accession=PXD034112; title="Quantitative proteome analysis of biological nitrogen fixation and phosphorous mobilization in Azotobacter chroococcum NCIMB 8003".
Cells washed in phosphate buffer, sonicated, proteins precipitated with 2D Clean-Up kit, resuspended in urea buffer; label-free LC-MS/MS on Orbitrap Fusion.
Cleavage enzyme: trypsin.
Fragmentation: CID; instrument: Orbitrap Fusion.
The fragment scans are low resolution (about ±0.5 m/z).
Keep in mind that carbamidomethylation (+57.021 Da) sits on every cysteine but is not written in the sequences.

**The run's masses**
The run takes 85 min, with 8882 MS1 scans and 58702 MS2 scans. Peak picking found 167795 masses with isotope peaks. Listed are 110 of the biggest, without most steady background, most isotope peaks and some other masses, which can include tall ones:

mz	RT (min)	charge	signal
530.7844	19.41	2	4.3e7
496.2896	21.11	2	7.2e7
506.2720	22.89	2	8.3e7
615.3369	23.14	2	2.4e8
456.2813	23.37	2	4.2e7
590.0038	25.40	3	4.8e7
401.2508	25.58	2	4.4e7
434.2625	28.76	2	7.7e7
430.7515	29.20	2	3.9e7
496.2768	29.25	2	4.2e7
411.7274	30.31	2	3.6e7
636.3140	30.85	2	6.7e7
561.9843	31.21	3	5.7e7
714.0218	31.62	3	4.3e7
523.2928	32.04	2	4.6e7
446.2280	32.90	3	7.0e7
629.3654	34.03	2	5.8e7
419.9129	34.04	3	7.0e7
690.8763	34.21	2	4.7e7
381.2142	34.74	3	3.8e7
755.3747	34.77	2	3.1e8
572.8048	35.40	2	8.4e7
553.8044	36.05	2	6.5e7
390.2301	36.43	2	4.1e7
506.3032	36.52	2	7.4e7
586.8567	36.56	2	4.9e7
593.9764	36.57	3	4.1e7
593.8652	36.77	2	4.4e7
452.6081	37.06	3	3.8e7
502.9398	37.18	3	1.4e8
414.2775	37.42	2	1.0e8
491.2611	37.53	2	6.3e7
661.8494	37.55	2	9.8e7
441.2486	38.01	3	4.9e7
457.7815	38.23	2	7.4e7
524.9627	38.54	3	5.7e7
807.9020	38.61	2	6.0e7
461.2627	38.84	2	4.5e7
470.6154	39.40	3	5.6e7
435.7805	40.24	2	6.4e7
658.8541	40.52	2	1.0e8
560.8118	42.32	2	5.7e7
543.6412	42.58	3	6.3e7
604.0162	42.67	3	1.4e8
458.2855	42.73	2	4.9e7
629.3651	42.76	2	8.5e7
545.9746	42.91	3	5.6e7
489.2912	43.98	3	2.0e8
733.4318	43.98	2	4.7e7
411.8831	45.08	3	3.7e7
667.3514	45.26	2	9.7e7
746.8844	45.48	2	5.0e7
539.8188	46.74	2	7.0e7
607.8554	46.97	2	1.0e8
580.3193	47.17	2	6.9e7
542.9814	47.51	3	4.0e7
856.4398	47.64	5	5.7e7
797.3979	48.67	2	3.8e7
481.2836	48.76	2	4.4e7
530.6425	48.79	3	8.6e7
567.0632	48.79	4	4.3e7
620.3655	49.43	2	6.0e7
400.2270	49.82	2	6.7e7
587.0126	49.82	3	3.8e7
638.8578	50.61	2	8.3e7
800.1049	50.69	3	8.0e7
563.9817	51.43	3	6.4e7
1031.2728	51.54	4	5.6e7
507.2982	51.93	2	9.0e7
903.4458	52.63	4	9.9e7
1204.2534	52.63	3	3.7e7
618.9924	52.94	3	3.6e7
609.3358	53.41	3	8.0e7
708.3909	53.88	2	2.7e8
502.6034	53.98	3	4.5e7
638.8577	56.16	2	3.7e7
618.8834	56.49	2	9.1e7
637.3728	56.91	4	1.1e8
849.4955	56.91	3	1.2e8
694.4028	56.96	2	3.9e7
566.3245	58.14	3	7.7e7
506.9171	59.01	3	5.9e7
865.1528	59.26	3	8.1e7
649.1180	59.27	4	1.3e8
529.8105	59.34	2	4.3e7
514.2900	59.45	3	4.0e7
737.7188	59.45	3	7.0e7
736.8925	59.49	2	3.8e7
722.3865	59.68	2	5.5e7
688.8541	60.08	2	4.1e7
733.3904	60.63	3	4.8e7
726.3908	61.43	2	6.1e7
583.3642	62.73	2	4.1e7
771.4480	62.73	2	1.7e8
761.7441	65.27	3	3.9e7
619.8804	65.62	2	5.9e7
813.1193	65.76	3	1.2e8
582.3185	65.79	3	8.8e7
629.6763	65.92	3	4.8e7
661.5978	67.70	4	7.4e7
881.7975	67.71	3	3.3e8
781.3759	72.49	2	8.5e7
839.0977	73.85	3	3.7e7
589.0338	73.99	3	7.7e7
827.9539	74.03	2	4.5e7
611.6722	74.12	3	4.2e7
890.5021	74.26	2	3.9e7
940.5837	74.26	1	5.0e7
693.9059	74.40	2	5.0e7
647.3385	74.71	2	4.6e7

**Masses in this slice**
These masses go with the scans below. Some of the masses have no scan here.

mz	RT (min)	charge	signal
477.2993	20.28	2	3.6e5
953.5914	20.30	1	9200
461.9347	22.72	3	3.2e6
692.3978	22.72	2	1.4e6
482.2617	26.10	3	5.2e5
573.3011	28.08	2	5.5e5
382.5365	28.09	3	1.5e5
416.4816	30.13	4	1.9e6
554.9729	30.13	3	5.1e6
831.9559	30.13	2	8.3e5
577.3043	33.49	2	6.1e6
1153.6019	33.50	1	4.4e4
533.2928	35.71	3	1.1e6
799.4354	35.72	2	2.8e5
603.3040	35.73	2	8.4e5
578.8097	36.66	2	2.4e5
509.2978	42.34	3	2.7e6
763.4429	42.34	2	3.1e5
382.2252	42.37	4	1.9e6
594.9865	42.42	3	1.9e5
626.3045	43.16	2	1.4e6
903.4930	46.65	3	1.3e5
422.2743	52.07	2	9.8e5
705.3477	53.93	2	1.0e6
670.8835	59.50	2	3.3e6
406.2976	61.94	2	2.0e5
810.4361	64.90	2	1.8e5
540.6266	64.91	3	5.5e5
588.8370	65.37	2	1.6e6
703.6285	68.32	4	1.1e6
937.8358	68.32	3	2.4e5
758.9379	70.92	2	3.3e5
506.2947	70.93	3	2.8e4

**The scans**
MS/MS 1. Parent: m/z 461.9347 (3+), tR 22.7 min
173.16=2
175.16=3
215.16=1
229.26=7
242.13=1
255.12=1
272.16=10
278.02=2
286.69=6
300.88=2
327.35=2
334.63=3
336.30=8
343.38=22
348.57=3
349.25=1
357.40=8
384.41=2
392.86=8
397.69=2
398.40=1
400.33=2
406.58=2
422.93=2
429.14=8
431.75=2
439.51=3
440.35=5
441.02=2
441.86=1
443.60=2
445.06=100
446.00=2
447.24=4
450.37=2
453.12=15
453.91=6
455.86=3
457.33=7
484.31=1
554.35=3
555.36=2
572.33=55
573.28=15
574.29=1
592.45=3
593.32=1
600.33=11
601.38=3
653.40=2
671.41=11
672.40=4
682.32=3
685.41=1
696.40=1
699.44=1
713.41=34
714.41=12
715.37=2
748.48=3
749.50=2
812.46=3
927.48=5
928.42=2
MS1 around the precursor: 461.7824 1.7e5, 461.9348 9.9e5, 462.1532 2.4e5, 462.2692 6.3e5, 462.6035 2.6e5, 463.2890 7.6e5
Proposed peptide: TVRENIVDGKPR [0.99]
Peaks accounted for:
572.33  y5
713.41  b6
343.38  y9³⁺
573.28  y5 isotope
714.41  b6 isotope
600.33  b5
671.41  y6
272.16  y2
392.86  y7²⁺
336.30  y6²⁺
229.26  y4²⁺
457.33  y4
286.69  y5²⁺
440.35  y4-NH3
927.48  b8
672.40  y6 isotope
592.45  y10²⁺
554.35  y5-H2O
812.46  b7
175.16  y1
601.38  b5 isotope
327.35  y6-H2O²⁺
400.33  y3
928.42  b8 isotope

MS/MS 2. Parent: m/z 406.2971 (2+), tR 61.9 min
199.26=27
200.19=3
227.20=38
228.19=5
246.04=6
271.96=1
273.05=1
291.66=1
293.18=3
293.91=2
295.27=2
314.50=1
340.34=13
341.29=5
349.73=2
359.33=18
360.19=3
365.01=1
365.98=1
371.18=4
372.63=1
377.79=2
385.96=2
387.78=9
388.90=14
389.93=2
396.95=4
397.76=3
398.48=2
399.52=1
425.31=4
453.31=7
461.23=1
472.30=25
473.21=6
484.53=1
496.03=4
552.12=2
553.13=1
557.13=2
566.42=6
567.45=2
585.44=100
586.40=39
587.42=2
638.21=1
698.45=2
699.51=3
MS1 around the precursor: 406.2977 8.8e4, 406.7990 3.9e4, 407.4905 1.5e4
Proposed peptide: ILLLLAR [0.95]
Peaks accounted for:
585.44  y5
586.40  y5 isotope
227.20  b2
199.26  a2
472.30  y4
359.33  y3
340.34  b3
453.31  b4
566.42  b5
473.21  y4 isotope
246.04  y2
425.31  a4
360.19  y3 isotope
293.18  y5²⁺
698.45  y6
349.73  y6²⁺

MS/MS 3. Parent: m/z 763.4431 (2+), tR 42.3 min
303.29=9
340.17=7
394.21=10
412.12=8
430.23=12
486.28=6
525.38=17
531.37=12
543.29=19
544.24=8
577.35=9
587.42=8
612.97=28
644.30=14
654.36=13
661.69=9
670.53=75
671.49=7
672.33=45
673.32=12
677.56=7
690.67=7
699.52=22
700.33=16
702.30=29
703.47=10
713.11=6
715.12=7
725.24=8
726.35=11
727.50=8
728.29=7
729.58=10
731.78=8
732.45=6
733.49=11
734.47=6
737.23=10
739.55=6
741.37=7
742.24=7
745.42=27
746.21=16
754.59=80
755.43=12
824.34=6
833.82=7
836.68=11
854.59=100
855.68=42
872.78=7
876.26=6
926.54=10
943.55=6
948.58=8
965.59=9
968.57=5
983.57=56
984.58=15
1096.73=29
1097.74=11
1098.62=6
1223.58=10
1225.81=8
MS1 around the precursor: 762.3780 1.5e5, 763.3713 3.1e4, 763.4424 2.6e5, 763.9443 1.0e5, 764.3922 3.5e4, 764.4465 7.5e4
Proposed peptide: ADDKLEPIILDRK [0.99]
Peaks accounted for:
854.59  y7
754.59  precursor-H2O²⁺
670.53  y11²⁺
983.57  y8
672.33  b6
855.68  y7 isotope
1096.73  y9
612.97  y10²⁺
543.29  b5
525.38  b5-H2O
984.58  y8 isotope
644.30  y5 or a6
654.36  b6-H2O
531.37  y4
430.23  b4
673.32  b6 isotope
1097.74  y9 isotope
1223.58  b11
303.29  y2
965.59  y8-H2O
544.24  b5 isotope
412.12  b4-H2O
741.37  a7
739.55  y6-H2O

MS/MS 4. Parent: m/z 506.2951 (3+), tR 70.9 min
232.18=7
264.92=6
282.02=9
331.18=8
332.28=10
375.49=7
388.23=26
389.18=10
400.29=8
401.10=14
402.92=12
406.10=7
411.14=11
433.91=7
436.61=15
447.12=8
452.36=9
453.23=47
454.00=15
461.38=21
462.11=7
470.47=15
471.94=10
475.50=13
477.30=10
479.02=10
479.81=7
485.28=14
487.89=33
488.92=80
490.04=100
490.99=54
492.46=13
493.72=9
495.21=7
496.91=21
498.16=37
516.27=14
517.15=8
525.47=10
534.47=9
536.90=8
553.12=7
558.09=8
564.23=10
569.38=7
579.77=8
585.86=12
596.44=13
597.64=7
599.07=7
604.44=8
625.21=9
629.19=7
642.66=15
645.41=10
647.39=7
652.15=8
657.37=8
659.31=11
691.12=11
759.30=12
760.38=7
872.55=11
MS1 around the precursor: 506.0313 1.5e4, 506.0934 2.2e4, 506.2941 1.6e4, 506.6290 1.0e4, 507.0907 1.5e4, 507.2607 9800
Proposed peptide: VALLQAYLEQGVGR [0.99]
Peaks accounted for:
487.89  y9-H2O²⁺
388.23  y4
461.38  y8²⁺
496.91  y9²⁺
516.27  y5
596.44  b6
492.46  b9-H2O²⁺
872.55  b8
525.47  b5
645.41  y6
389.18  y4 isotope
331.18  y3
232.18  y2

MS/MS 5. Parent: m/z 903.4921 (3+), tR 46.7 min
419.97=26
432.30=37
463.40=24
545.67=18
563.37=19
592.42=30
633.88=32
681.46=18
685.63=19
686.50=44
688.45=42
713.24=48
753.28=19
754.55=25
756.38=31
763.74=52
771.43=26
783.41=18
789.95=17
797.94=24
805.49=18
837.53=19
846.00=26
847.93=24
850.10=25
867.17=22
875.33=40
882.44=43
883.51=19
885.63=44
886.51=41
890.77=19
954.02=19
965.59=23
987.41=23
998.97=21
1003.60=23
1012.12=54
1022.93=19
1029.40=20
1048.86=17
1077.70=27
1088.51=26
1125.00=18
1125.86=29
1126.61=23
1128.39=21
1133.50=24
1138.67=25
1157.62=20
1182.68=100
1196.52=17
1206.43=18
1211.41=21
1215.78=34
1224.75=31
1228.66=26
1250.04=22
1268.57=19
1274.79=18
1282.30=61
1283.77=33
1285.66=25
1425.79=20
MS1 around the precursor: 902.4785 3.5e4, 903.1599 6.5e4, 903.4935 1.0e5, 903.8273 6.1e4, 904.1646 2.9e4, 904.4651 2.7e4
Proposed peptide: VAKPLREMGAEIETGPEGRPPMTIK with an M+1 precursor [0.55]; other [0.45]
Peaks accounted for:
1182.68  y11 or b11
763.74  y14²⁺ or b14²⁺
713.24  b13²⁺
686.50  y6
1215.78  b23-H2O²⁺
1283.77  y12
1224.75  b23²⁺
754.55  b14-H2O²⁺ or y14-H2O²⁺
463.40  b8²⁺
965.59  b9-NH3
563.37  y10²⁺

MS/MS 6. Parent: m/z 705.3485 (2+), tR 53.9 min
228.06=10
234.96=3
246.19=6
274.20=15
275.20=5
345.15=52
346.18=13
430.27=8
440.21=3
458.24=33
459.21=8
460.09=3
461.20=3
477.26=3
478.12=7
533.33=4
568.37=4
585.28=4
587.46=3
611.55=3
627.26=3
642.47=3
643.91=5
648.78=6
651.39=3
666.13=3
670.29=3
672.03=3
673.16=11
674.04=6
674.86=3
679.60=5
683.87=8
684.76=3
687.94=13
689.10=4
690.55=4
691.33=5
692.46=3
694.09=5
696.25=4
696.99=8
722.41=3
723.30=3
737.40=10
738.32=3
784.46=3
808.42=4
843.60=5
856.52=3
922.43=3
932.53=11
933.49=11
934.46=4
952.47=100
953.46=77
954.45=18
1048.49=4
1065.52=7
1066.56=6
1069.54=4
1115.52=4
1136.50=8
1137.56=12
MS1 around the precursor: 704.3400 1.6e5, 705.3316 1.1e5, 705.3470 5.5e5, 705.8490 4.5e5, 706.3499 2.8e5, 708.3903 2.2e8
Proposed peptide: SWALPASETEYR [0.99]
Peaks accounted for:
952.47  y8
953.46  y8 isotope
345.15  b3
458.24  b4
274.20  b2
459.21  b4 isotope
430.27  a4
1136.50  y10
1065.52  y9
246.19  a2
533.33  y9²⁺
568.37  y4
1048.49  y9-NH3
784.46  y6
440.21  b4-H2O

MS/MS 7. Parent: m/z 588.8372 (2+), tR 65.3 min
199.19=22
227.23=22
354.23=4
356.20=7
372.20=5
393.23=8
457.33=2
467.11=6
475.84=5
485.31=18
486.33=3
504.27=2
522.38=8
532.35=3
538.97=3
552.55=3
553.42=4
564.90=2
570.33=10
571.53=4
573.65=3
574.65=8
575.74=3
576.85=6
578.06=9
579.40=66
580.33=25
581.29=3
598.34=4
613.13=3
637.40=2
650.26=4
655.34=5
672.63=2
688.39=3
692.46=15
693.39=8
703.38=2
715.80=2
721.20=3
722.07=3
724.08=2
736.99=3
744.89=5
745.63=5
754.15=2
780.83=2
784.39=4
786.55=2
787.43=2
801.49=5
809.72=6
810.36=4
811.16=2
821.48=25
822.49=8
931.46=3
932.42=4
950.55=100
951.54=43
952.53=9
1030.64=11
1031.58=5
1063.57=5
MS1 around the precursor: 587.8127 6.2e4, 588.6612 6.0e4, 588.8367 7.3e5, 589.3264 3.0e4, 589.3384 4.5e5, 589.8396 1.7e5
Proposed peptide: LIEELGEFVK [0.99]
Peaks accounted for:
950.55  y8
579.40  y5
951.54  y8 isotope
821.48  y7
580.33  y5 isotope
199.19  a2
227.23  b2
485.31  b4
692.46  y6
1030.64  b9
570.33  a5
822.49  y7 isotope
393.23  y3
522.38  y4
693.39  y6 isotope
356.20  b3
1063.57  y9
655.34  b6
1031.58  b9 isotope
475.84  y8²⁺
784.39  b7
598.34  b5
931.46  b8
486.33  b4 isotope
532.35  y9²⁺
457.33  a4
504.27  y4-H2O
637.40  b6-H2O

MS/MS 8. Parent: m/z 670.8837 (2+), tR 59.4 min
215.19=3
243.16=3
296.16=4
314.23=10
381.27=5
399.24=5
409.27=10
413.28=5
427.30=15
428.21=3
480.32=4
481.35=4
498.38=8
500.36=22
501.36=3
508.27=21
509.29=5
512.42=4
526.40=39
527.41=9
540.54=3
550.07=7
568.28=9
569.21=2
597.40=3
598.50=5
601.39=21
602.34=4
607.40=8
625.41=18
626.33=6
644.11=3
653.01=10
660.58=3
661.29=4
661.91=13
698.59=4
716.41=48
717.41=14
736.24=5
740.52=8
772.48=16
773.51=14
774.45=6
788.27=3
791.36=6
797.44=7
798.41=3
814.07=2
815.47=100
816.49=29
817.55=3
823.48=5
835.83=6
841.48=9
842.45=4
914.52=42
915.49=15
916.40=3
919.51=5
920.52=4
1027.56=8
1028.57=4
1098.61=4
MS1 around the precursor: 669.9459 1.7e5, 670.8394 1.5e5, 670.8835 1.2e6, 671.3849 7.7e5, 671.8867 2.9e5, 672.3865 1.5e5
Proposed peptide: ELALVVDTPVER [0.99]
Peaks accounted for:
815.47  y7
716.41  y6
914.52  y8
526.40  b5
816.49  y7 isotope
500.36  y4
601.39  y5
508.27  b5-H2O
625.41  b6
427.30  b4
915.49  y8 isotope
717.41  y6 isotope
661.91  precursor-H2O²⁺
409.27  b4-H2O
314.23  b3
527.41  b5 isotope
841.48  b8
607.40  b6-H2O
1027.56  y9
498.38  a5
740.52  b7
797.44  y7-H2O
626.33  b6 isotope
509.29  b5-H2O isotope
823.48  b8-H2O
602.34  y5 isotope
1098.61  y10
296.16  b3-H2O
1028.57  y9 isotope
842.45  b8 isotope
501.36  y4 isotope
243.16  b2
428.21  b4 isotope
215.19  a2

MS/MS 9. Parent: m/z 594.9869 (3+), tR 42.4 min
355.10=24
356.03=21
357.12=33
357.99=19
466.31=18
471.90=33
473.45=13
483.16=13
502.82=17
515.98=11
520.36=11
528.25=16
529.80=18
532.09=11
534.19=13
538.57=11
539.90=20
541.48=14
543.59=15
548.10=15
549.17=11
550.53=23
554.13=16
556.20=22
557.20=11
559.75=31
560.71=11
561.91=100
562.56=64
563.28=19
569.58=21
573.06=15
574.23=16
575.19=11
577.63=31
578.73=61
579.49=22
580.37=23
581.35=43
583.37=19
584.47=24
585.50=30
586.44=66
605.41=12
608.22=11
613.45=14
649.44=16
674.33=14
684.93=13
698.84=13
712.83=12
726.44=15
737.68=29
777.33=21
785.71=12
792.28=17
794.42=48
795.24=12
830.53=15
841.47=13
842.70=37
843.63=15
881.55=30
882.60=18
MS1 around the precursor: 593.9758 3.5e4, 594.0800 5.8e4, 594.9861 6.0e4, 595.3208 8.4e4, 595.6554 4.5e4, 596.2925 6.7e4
Proposed peptide: no reliable match

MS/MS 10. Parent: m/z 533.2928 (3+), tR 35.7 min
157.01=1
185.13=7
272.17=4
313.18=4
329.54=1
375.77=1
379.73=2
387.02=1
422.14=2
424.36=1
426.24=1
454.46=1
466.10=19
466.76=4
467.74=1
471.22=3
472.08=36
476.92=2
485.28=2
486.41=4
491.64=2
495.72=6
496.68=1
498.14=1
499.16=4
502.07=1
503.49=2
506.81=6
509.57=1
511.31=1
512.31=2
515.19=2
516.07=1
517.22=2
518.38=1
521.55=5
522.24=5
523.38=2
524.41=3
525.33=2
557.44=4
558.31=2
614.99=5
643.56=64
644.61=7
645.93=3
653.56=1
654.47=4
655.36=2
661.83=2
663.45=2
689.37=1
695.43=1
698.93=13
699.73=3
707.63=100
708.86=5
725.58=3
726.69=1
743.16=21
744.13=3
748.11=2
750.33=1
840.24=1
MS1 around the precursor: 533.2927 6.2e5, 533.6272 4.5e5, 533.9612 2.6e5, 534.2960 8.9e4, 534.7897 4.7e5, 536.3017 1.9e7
Proposed peptide: LAQGDAAQAEQLARR [0.99]
Peaks accounted for:
707.63  y13²⁺
643.56  y12²⁺ or y5
472.08  y13³⁺
743.16  y14²⁺
466.10  y13-H2O³⁺
185.13  b2
614.99  y11²⁺
557.44  y10²⁺
486.41  y8²⁺

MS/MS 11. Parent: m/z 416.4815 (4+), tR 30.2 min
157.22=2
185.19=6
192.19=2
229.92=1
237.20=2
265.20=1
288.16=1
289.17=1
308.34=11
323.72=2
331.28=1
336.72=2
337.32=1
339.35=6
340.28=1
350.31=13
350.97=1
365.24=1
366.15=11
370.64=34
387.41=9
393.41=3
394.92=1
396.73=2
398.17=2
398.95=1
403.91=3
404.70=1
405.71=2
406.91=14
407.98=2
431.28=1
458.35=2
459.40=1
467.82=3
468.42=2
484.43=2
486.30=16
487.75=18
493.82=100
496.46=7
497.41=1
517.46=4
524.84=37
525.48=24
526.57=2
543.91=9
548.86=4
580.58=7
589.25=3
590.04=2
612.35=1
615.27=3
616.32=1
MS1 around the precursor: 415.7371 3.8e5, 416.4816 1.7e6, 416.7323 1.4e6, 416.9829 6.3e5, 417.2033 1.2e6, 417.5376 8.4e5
Proposed peptide: IAPGFEGGQQPLHRR [0.99]
Peaks accounted for:
524.84  y9²⁺
486.30  b5
350.31  y9³⁺
308.34  b6²⁺
387.41  y10-H2O³⁺
496.46  y8²⁺
339.35  b4
185.19  b2
517.46  y14³⁺
467.82  y7²⁺
403.91  y6²⁺
615.27  b6
336.72  b7²⁺
616.32  b6 isotope

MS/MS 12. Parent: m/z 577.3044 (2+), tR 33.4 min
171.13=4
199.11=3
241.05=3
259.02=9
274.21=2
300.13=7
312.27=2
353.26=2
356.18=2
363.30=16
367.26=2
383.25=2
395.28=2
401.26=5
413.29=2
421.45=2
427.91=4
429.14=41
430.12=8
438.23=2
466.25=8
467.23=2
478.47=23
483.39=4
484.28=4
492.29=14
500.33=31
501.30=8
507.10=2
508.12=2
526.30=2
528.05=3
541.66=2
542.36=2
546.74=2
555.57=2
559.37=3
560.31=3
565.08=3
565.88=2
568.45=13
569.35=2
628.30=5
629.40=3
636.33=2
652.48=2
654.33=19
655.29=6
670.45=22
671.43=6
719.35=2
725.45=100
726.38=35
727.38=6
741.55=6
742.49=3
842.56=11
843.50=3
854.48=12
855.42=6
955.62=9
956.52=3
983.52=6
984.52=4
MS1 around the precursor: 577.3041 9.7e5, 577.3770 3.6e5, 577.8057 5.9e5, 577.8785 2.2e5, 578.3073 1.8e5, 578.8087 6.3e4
Proposed peptide: AVEEPGAPEVR [0.98]
Peaks accounted for:
725.45  y7
429.14  b4
726.38  y7 isotope
500.33  y4
654.33  b7
363.30  y7²⁺
492.29  y9²⁺
568.45  precursor-H2O²⁺
854.48  y8
430.12  b4 isotope
501.30  y4 isotope
300.13  b3
983.52  y9
655.29  b7 isotope
855.42  y8 isotope
628.30  y6
401.26  a4
171.13  b2
427.91  y8²⁺
984.52  y9 isotope
629.40  y6 isotope
274.21  y2
526.30  b5
636.33  b7-H2O

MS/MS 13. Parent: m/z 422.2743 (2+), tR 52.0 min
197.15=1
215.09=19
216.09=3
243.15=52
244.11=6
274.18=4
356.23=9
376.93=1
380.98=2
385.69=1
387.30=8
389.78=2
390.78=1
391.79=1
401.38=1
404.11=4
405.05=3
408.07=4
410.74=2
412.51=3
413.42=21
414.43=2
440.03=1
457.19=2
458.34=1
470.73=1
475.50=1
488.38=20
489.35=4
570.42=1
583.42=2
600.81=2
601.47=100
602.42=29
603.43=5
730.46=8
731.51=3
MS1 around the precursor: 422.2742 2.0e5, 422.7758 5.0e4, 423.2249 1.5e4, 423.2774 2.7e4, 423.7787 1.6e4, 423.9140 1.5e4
Proposed peptide: IELTLVR [0.95]
Peaks accounted for:
601.47  y5
243.15  b2
602.42  y5 isotope
413.42  precursor-H2O²⁺
488.38  y4
215.09  a2
356.23  b3
387.30  y3
730.46  y6
489.35  y4 isotope
274.18  y2
731.51  y6 isotope
457.19  b4

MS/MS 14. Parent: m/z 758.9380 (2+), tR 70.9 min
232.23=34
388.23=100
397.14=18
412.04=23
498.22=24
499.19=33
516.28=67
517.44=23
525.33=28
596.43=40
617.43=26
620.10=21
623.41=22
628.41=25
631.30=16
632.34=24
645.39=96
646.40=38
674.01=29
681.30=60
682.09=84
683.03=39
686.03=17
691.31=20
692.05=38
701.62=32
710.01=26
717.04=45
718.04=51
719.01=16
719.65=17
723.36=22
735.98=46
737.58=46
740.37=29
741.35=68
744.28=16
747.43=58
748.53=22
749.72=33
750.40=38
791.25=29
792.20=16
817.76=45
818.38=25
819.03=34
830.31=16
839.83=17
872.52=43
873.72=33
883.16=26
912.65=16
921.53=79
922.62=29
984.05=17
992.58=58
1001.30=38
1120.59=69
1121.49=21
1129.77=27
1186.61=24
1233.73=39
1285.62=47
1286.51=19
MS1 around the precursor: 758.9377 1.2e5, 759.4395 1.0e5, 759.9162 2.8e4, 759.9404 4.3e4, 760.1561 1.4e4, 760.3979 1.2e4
Same neutral mass as scan 4, at another charge and at about the same time. The peaks in common include scan 4's b5, b6, b8, y2, y4, y5 and y6.
Proposed peptide: VALLQAYLEQGVGR [0.99]
Peaks accounted for:
388.23  y4
645.39  y6
921.53  y8
1120.59  y10
516.28  y5
992.58  y9
1285.62  b12
872.52  b8
596.43  b6
1233.73  y11
646.40  y6 isotope
232.23  y2
749.72  precursor-H2O²⁺
674.01  y12²⁺
740.37  y7-H2O
922.62  y8 isotope
525.33  b5
1129.77  b10
617.43  y11²⁺
628.41  y6-NH3
1186.61  b11
498.22  y5-H2O
517.44  y5 isotope
1121.49  y10 isotope
1286.51  b12 isotope

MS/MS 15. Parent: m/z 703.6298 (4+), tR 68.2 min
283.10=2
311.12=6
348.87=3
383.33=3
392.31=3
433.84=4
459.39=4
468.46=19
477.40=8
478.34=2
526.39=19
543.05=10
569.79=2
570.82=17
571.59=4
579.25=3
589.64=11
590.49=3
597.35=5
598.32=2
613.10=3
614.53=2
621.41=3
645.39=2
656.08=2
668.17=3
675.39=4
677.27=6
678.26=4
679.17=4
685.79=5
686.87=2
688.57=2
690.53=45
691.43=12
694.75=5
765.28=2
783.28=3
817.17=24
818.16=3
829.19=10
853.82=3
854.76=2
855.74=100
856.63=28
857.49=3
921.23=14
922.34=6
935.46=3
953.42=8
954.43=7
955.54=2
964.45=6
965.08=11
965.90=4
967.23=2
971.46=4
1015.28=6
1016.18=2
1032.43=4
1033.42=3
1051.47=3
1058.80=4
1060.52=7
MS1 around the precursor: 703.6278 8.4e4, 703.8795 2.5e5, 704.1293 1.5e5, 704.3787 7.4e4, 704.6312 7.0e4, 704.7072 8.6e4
Proposed peptide: QAGAPGDVSTSMPGNIVDVLVKEGDKVK [0.90]
Peaks accounted for:
855.74  y16²⁺
570.82  y16³⁺
921.23  y17²⁺
829.19  y24³⁺
953.42  b11-H2O
597.35  b7
1058.80  y20²⁺
675.39  y6
971.46  b11
579.25  b7-H2O
783.28  b9
598.32  b7 isotope

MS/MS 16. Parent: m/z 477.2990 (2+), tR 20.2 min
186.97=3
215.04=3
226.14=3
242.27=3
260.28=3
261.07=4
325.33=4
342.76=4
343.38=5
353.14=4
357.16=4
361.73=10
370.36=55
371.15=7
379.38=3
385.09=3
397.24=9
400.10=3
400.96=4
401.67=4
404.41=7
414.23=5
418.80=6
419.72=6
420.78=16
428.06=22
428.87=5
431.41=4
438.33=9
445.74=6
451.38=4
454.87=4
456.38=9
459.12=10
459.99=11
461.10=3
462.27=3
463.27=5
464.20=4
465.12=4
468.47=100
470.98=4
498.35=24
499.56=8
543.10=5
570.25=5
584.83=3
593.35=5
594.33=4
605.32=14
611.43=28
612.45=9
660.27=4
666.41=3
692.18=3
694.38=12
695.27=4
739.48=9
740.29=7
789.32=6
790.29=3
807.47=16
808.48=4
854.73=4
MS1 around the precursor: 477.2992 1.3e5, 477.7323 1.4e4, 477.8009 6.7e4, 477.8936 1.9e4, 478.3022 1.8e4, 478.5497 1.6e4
Proposed peptide: VDKLTHLK [0.99]
Peaks accounted for:
468.47  precursor-H2O²⁺
370.36  y6²⁺
611.43  y5
498.35  y4
428.06  y7²⁺
807.47  b7
694.38  b6
456.38  b4
739.48  y6
397.24  y3
612.45  y5 isotope
438.33  b4-H2O
593.35  y5-H2O
695.27  b6 isotope
808.48  b7 isotope
215.04  b2
260.28  y2
666.41  a6
242.27  y2-H2O

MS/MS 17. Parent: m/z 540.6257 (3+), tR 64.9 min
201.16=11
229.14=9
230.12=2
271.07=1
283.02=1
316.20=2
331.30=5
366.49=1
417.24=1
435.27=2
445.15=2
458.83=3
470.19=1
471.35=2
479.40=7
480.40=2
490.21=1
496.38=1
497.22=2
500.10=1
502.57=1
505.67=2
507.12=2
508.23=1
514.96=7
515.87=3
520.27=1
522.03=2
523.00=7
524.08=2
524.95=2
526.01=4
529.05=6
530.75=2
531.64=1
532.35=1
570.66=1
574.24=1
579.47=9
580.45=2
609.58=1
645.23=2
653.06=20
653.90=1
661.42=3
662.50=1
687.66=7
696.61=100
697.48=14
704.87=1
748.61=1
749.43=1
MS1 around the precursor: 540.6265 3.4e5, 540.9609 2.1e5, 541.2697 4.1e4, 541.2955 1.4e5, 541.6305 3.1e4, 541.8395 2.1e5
Proposed peptide: DLSFEAPKAPEIFR [0.99]
Peaks accounted for:
696.61  y12²⁺
653.06  y11²⁺
201.16  a2
229.14  b2
579.47  y10²⁺
514.96  y9²⁺
479.40  y8²⁺
529.05  b10²⁺
331.30  y5²⁺
661.42  y5
645.23  b6-H2O
662.50  y5 isotope

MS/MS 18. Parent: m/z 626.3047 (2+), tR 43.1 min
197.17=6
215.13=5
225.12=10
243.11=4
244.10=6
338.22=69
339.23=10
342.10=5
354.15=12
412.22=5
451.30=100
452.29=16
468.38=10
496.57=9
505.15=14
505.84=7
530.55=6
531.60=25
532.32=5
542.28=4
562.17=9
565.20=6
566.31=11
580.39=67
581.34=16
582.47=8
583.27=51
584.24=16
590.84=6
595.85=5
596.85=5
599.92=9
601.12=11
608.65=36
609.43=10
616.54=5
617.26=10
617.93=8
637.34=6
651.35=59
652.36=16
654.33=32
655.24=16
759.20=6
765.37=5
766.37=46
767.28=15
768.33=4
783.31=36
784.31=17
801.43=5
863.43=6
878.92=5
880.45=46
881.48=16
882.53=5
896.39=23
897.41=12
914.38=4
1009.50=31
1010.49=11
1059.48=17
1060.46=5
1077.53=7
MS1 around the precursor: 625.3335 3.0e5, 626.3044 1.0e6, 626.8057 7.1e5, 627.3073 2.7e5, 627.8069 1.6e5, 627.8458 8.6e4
Proposed peptide: ELENDAELYR [0.99]
Peaks accounted for:
451.30  y3
338.22  y2
580.39  y4
651.35  y5
583.27  b5-H2O
880.45  y7
766.37  y6
783.31  b7-H2O
654.33  b6-H2O
1009.50  y8
896.39  b8-H2O
1059.48  b9-H2O
652.36  y5 isotope
581.34  y4 isotope
452.29  y3 isotope
881.48  y7 isotope
767.28  y6 isotope
354.15  b3-H2O
1010.49  y8 isotope
617.26  precursor-H2O²⁺
468.38  b4-H2O
225.12  b2-H2O
1077.53  b9
863.43  y7-NH3
215.13  a2
801.43  b7
243.11  b2
914.38  b8

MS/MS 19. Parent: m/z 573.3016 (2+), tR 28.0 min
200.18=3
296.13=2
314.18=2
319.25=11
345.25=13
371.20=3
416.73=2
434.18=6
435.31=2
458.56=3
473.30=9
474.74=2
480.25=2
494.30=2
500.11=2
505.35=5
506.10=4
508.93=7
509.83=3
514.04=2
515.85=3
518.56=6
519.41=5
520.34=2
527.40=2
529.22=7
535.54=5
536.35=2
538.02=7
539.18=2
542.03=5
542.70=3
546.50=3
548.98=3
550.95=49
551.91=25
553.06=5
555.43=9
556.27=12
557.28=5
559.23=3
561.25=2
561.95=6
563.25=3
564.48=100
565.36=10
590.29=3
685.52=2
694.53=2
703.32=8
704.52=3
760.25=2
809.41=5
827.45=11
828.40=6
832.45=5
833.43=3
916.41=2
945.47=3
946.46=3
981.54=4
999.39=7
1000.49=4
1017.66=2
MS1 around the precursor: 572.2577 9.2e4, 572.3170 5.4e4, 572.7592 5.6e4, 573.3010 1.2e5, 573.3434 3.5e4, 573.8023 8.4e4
Proposed peptide: EALELRDGDK [0.98]
Peaks accounted for:
564.48  precursor-H2O²⁺
556.27  b5
827.45  b7
319.25  y3
473.30  y8²⁺
703.32  y6
999.39  b9
828.40  b7 isotope
434.18  y4
832.45  y7
557.28  b5 isotope
809.41  b7-H2O
981.54  b9-H2O
1000.49  b9 isotope
833.43  y7 isotope
945.47  y8
590.29  y5
416.73  y7²⁺
296.13  b3-H2O
435.31  y4 isotope
314.18  b3

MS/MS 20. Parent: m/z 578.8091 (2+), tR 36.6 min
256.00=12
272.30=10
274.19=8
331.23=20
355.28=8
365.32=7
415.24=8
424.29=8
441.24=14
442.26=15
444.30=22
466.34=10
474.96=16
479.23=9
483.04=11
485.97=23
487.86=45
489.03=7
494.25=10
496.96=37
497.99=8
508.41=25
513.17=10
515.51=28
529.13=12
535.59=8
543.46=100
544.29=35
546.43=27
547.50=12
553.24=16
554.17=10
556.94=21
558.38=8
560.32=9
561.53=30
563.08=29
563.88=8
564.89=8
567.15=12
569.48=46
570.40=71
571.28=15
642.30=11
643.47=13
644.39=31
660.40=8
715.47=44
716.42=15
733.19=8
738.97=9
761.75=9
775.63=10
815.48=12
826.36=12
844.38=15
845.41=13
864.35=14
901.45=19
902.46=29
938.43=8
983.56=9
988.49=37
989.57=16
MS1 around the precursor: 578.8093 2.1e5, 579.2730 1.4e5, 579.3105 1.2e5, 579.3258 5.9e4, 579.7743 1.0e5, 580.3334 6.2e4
Proposed peptide: APSGEAEALGVR [0.99]
Peaks accounted for:
543.46  y11²⁺
569.48  precursor-H2O²⁺
715.47  y7
988.49  y10
644.39  y6
444.30  y4
331.23  y3
901.45  y9
989.57  y10 isotope
844.38  y8
716.42  y7 isotope
442.26  b5
826.36  b9
256.00  b3
642.30  b7
513.17  b6
274.19  y2
424.29  b5-H2O

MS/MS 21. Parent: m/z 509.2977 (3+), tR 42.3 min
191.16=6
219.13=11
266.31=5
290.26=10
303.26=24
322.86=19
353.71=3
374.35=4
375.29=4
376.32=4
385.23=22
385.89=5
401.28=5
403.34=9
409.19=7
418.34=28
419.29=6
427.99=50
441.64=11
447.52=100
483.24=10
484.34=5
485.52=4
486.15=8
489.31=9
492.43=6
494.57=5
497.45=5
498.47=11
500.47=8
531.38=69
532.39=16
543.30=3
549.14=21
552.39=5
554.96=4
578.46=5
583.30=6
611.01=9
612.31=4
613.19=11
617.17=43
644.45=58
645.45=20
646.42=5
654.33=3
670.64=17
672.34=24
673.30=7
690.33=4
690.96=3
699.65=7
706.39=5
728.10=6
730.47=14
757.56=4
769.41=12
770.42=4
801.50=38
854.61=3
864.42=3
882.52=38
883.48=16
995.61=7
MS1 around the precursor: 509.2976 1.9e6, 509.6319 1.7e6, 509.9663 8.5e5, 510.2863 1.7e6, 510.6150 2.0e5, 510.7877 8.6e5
The same neutral mass as scan 3, in a different charge state and at about the same time. Recurring here: scan 3's b5, b6, y2, y4, y7, y10²⁺ and y11²⁺.
Proposed peptide: ADDKLEPIILDRK [0.99]
Peaks accounted for:
447.52  y11³⁺
531.38  y4
644.45  y5
427.99  y7²⁺
882.52  b8
418.34  y3
672.34  b6
303.26  y2
385.23  b7²⁺
549.14  y9²⁺
645.45  y5 isotope
322.86  y5²⁺ or y8-H2O³⁺
670.64  y11²⁺
532.39  y4 isotope
883.48  b8 isotope
769.41  b7
498.47  b9²⁺
613.19  y10²⁺
489.31  b9-H2O²⁺
673.30  b6 isotope
995.61  b9
419.29  y3 isotope
492.43  y8²⁺
728.10  y12²⁺
401.28  y3-NH3
266.31  y4²⁺
770.42  b7 isotope
554.96  b10²⁺
757.56  y6
690.33  b12²⁺
543.30  b5
854.61  y7
654.33  b6-H2O

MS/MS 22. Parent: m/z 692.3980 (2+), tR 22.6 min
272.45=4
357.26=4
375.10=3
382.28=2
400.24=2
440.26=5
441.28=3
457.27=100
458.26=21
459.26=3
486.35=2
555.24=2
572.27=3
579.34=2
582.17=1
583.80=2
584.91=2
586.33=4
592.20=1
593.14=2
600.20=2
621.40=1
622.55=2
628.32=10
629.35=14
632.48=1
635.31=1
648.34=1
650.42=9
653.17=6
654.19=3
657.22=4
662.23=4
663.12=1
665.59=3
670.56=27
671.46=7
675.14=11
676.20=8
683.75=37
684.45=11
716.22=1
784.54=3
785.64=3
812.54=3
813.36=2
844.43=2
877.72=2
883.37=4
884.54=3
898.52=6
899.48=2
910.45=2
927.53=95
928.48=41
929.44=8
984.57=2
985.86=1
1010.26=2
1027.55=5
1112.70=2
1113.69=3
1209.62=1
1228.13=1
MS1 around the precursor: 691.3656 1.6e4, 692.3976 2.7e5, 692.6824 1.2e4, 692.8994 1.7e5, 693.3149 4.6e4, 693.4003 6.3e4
Same neutral mass as scan 1, at another charge and at about the same time. Shared peaks include that scan's b7, b8 and y4.
Proposed peptide: TVRENIVDGKPR [0.99]
Peaks accounted for:
457.27  y4
927.53  b8
928.48  b8 isotope
683.75  precursor-H2O²⁺
898.52  y8
1027.55  y9
440.26  y4-NH3
357.26  b3
812.54  b7
486.35  b4
899.48  y8 isotope
1112.70  b10
555.24  y5-NH3
984.57  b9
813.36  b7 isotope

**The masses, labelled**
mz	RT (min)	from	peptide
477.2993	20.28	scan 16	VDKLTHLK
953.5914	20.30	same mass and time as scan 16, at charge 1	VDKLTHLK
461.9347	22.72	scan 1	TVRENIVDGKPR
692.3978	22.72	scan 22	TVRENIVDGKPR
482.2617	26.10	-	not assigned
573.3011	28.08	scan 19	EALELRDGDK
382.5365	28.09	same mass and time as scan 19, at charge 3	EALELRDGDK
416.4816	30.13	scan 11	IAPGFEGGQQPLHRR
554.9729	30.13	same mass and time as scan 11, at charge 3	IAPGFEGGQQPLHRR
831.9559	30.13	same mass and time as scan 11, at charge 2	IAPGFEGGQQPLHRR
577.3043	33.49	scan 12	AVEEPGAPEVR
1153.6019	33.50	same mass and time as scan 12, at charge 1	AVEEPGAPEVR
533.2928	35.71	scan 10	LAQGDAAQAEQLARR
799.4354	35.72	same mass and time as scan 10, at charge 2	LAQGDAAQAEQLARR
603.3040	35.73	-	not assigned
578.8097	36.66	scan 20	APSGEAEALGVR
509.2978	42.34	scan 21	ADDKLEPIILDRK
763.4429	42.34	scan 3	ADDKLEPIILDRK
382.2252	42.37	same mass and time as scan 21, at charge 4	ADDKLEPIILDRK
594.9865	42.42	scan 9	not assigned
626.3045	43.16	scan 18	ELENDAELYR
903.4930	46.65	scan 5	VAKPLREMGAEIETGPEGRPPMTIK with an M+1 precursor (uncertain)
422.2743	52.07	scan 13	IELTLVR
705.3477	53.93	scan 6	SWALPASETEYR
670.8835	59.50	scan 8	ELALVVDTPVER
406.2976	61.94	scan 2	ILLLLAR
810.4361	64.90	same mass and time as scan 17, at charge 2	DLSFEAPKAPEIFR
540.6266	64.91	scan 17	DLSFEAPKAPEIFR
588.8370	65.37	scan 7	LIEELGEFVK
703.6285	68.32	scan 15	QAGAPGDVSTSMPGNIVDVLVKEGDKVK
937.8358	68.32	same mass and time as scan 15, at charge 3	QAGAPGDVSTSMPGNIVDVLVKEGDKVK
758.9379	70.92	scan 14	VALLQAYLEQGVGR
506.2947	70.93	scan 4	VALLQAYLEQGVGR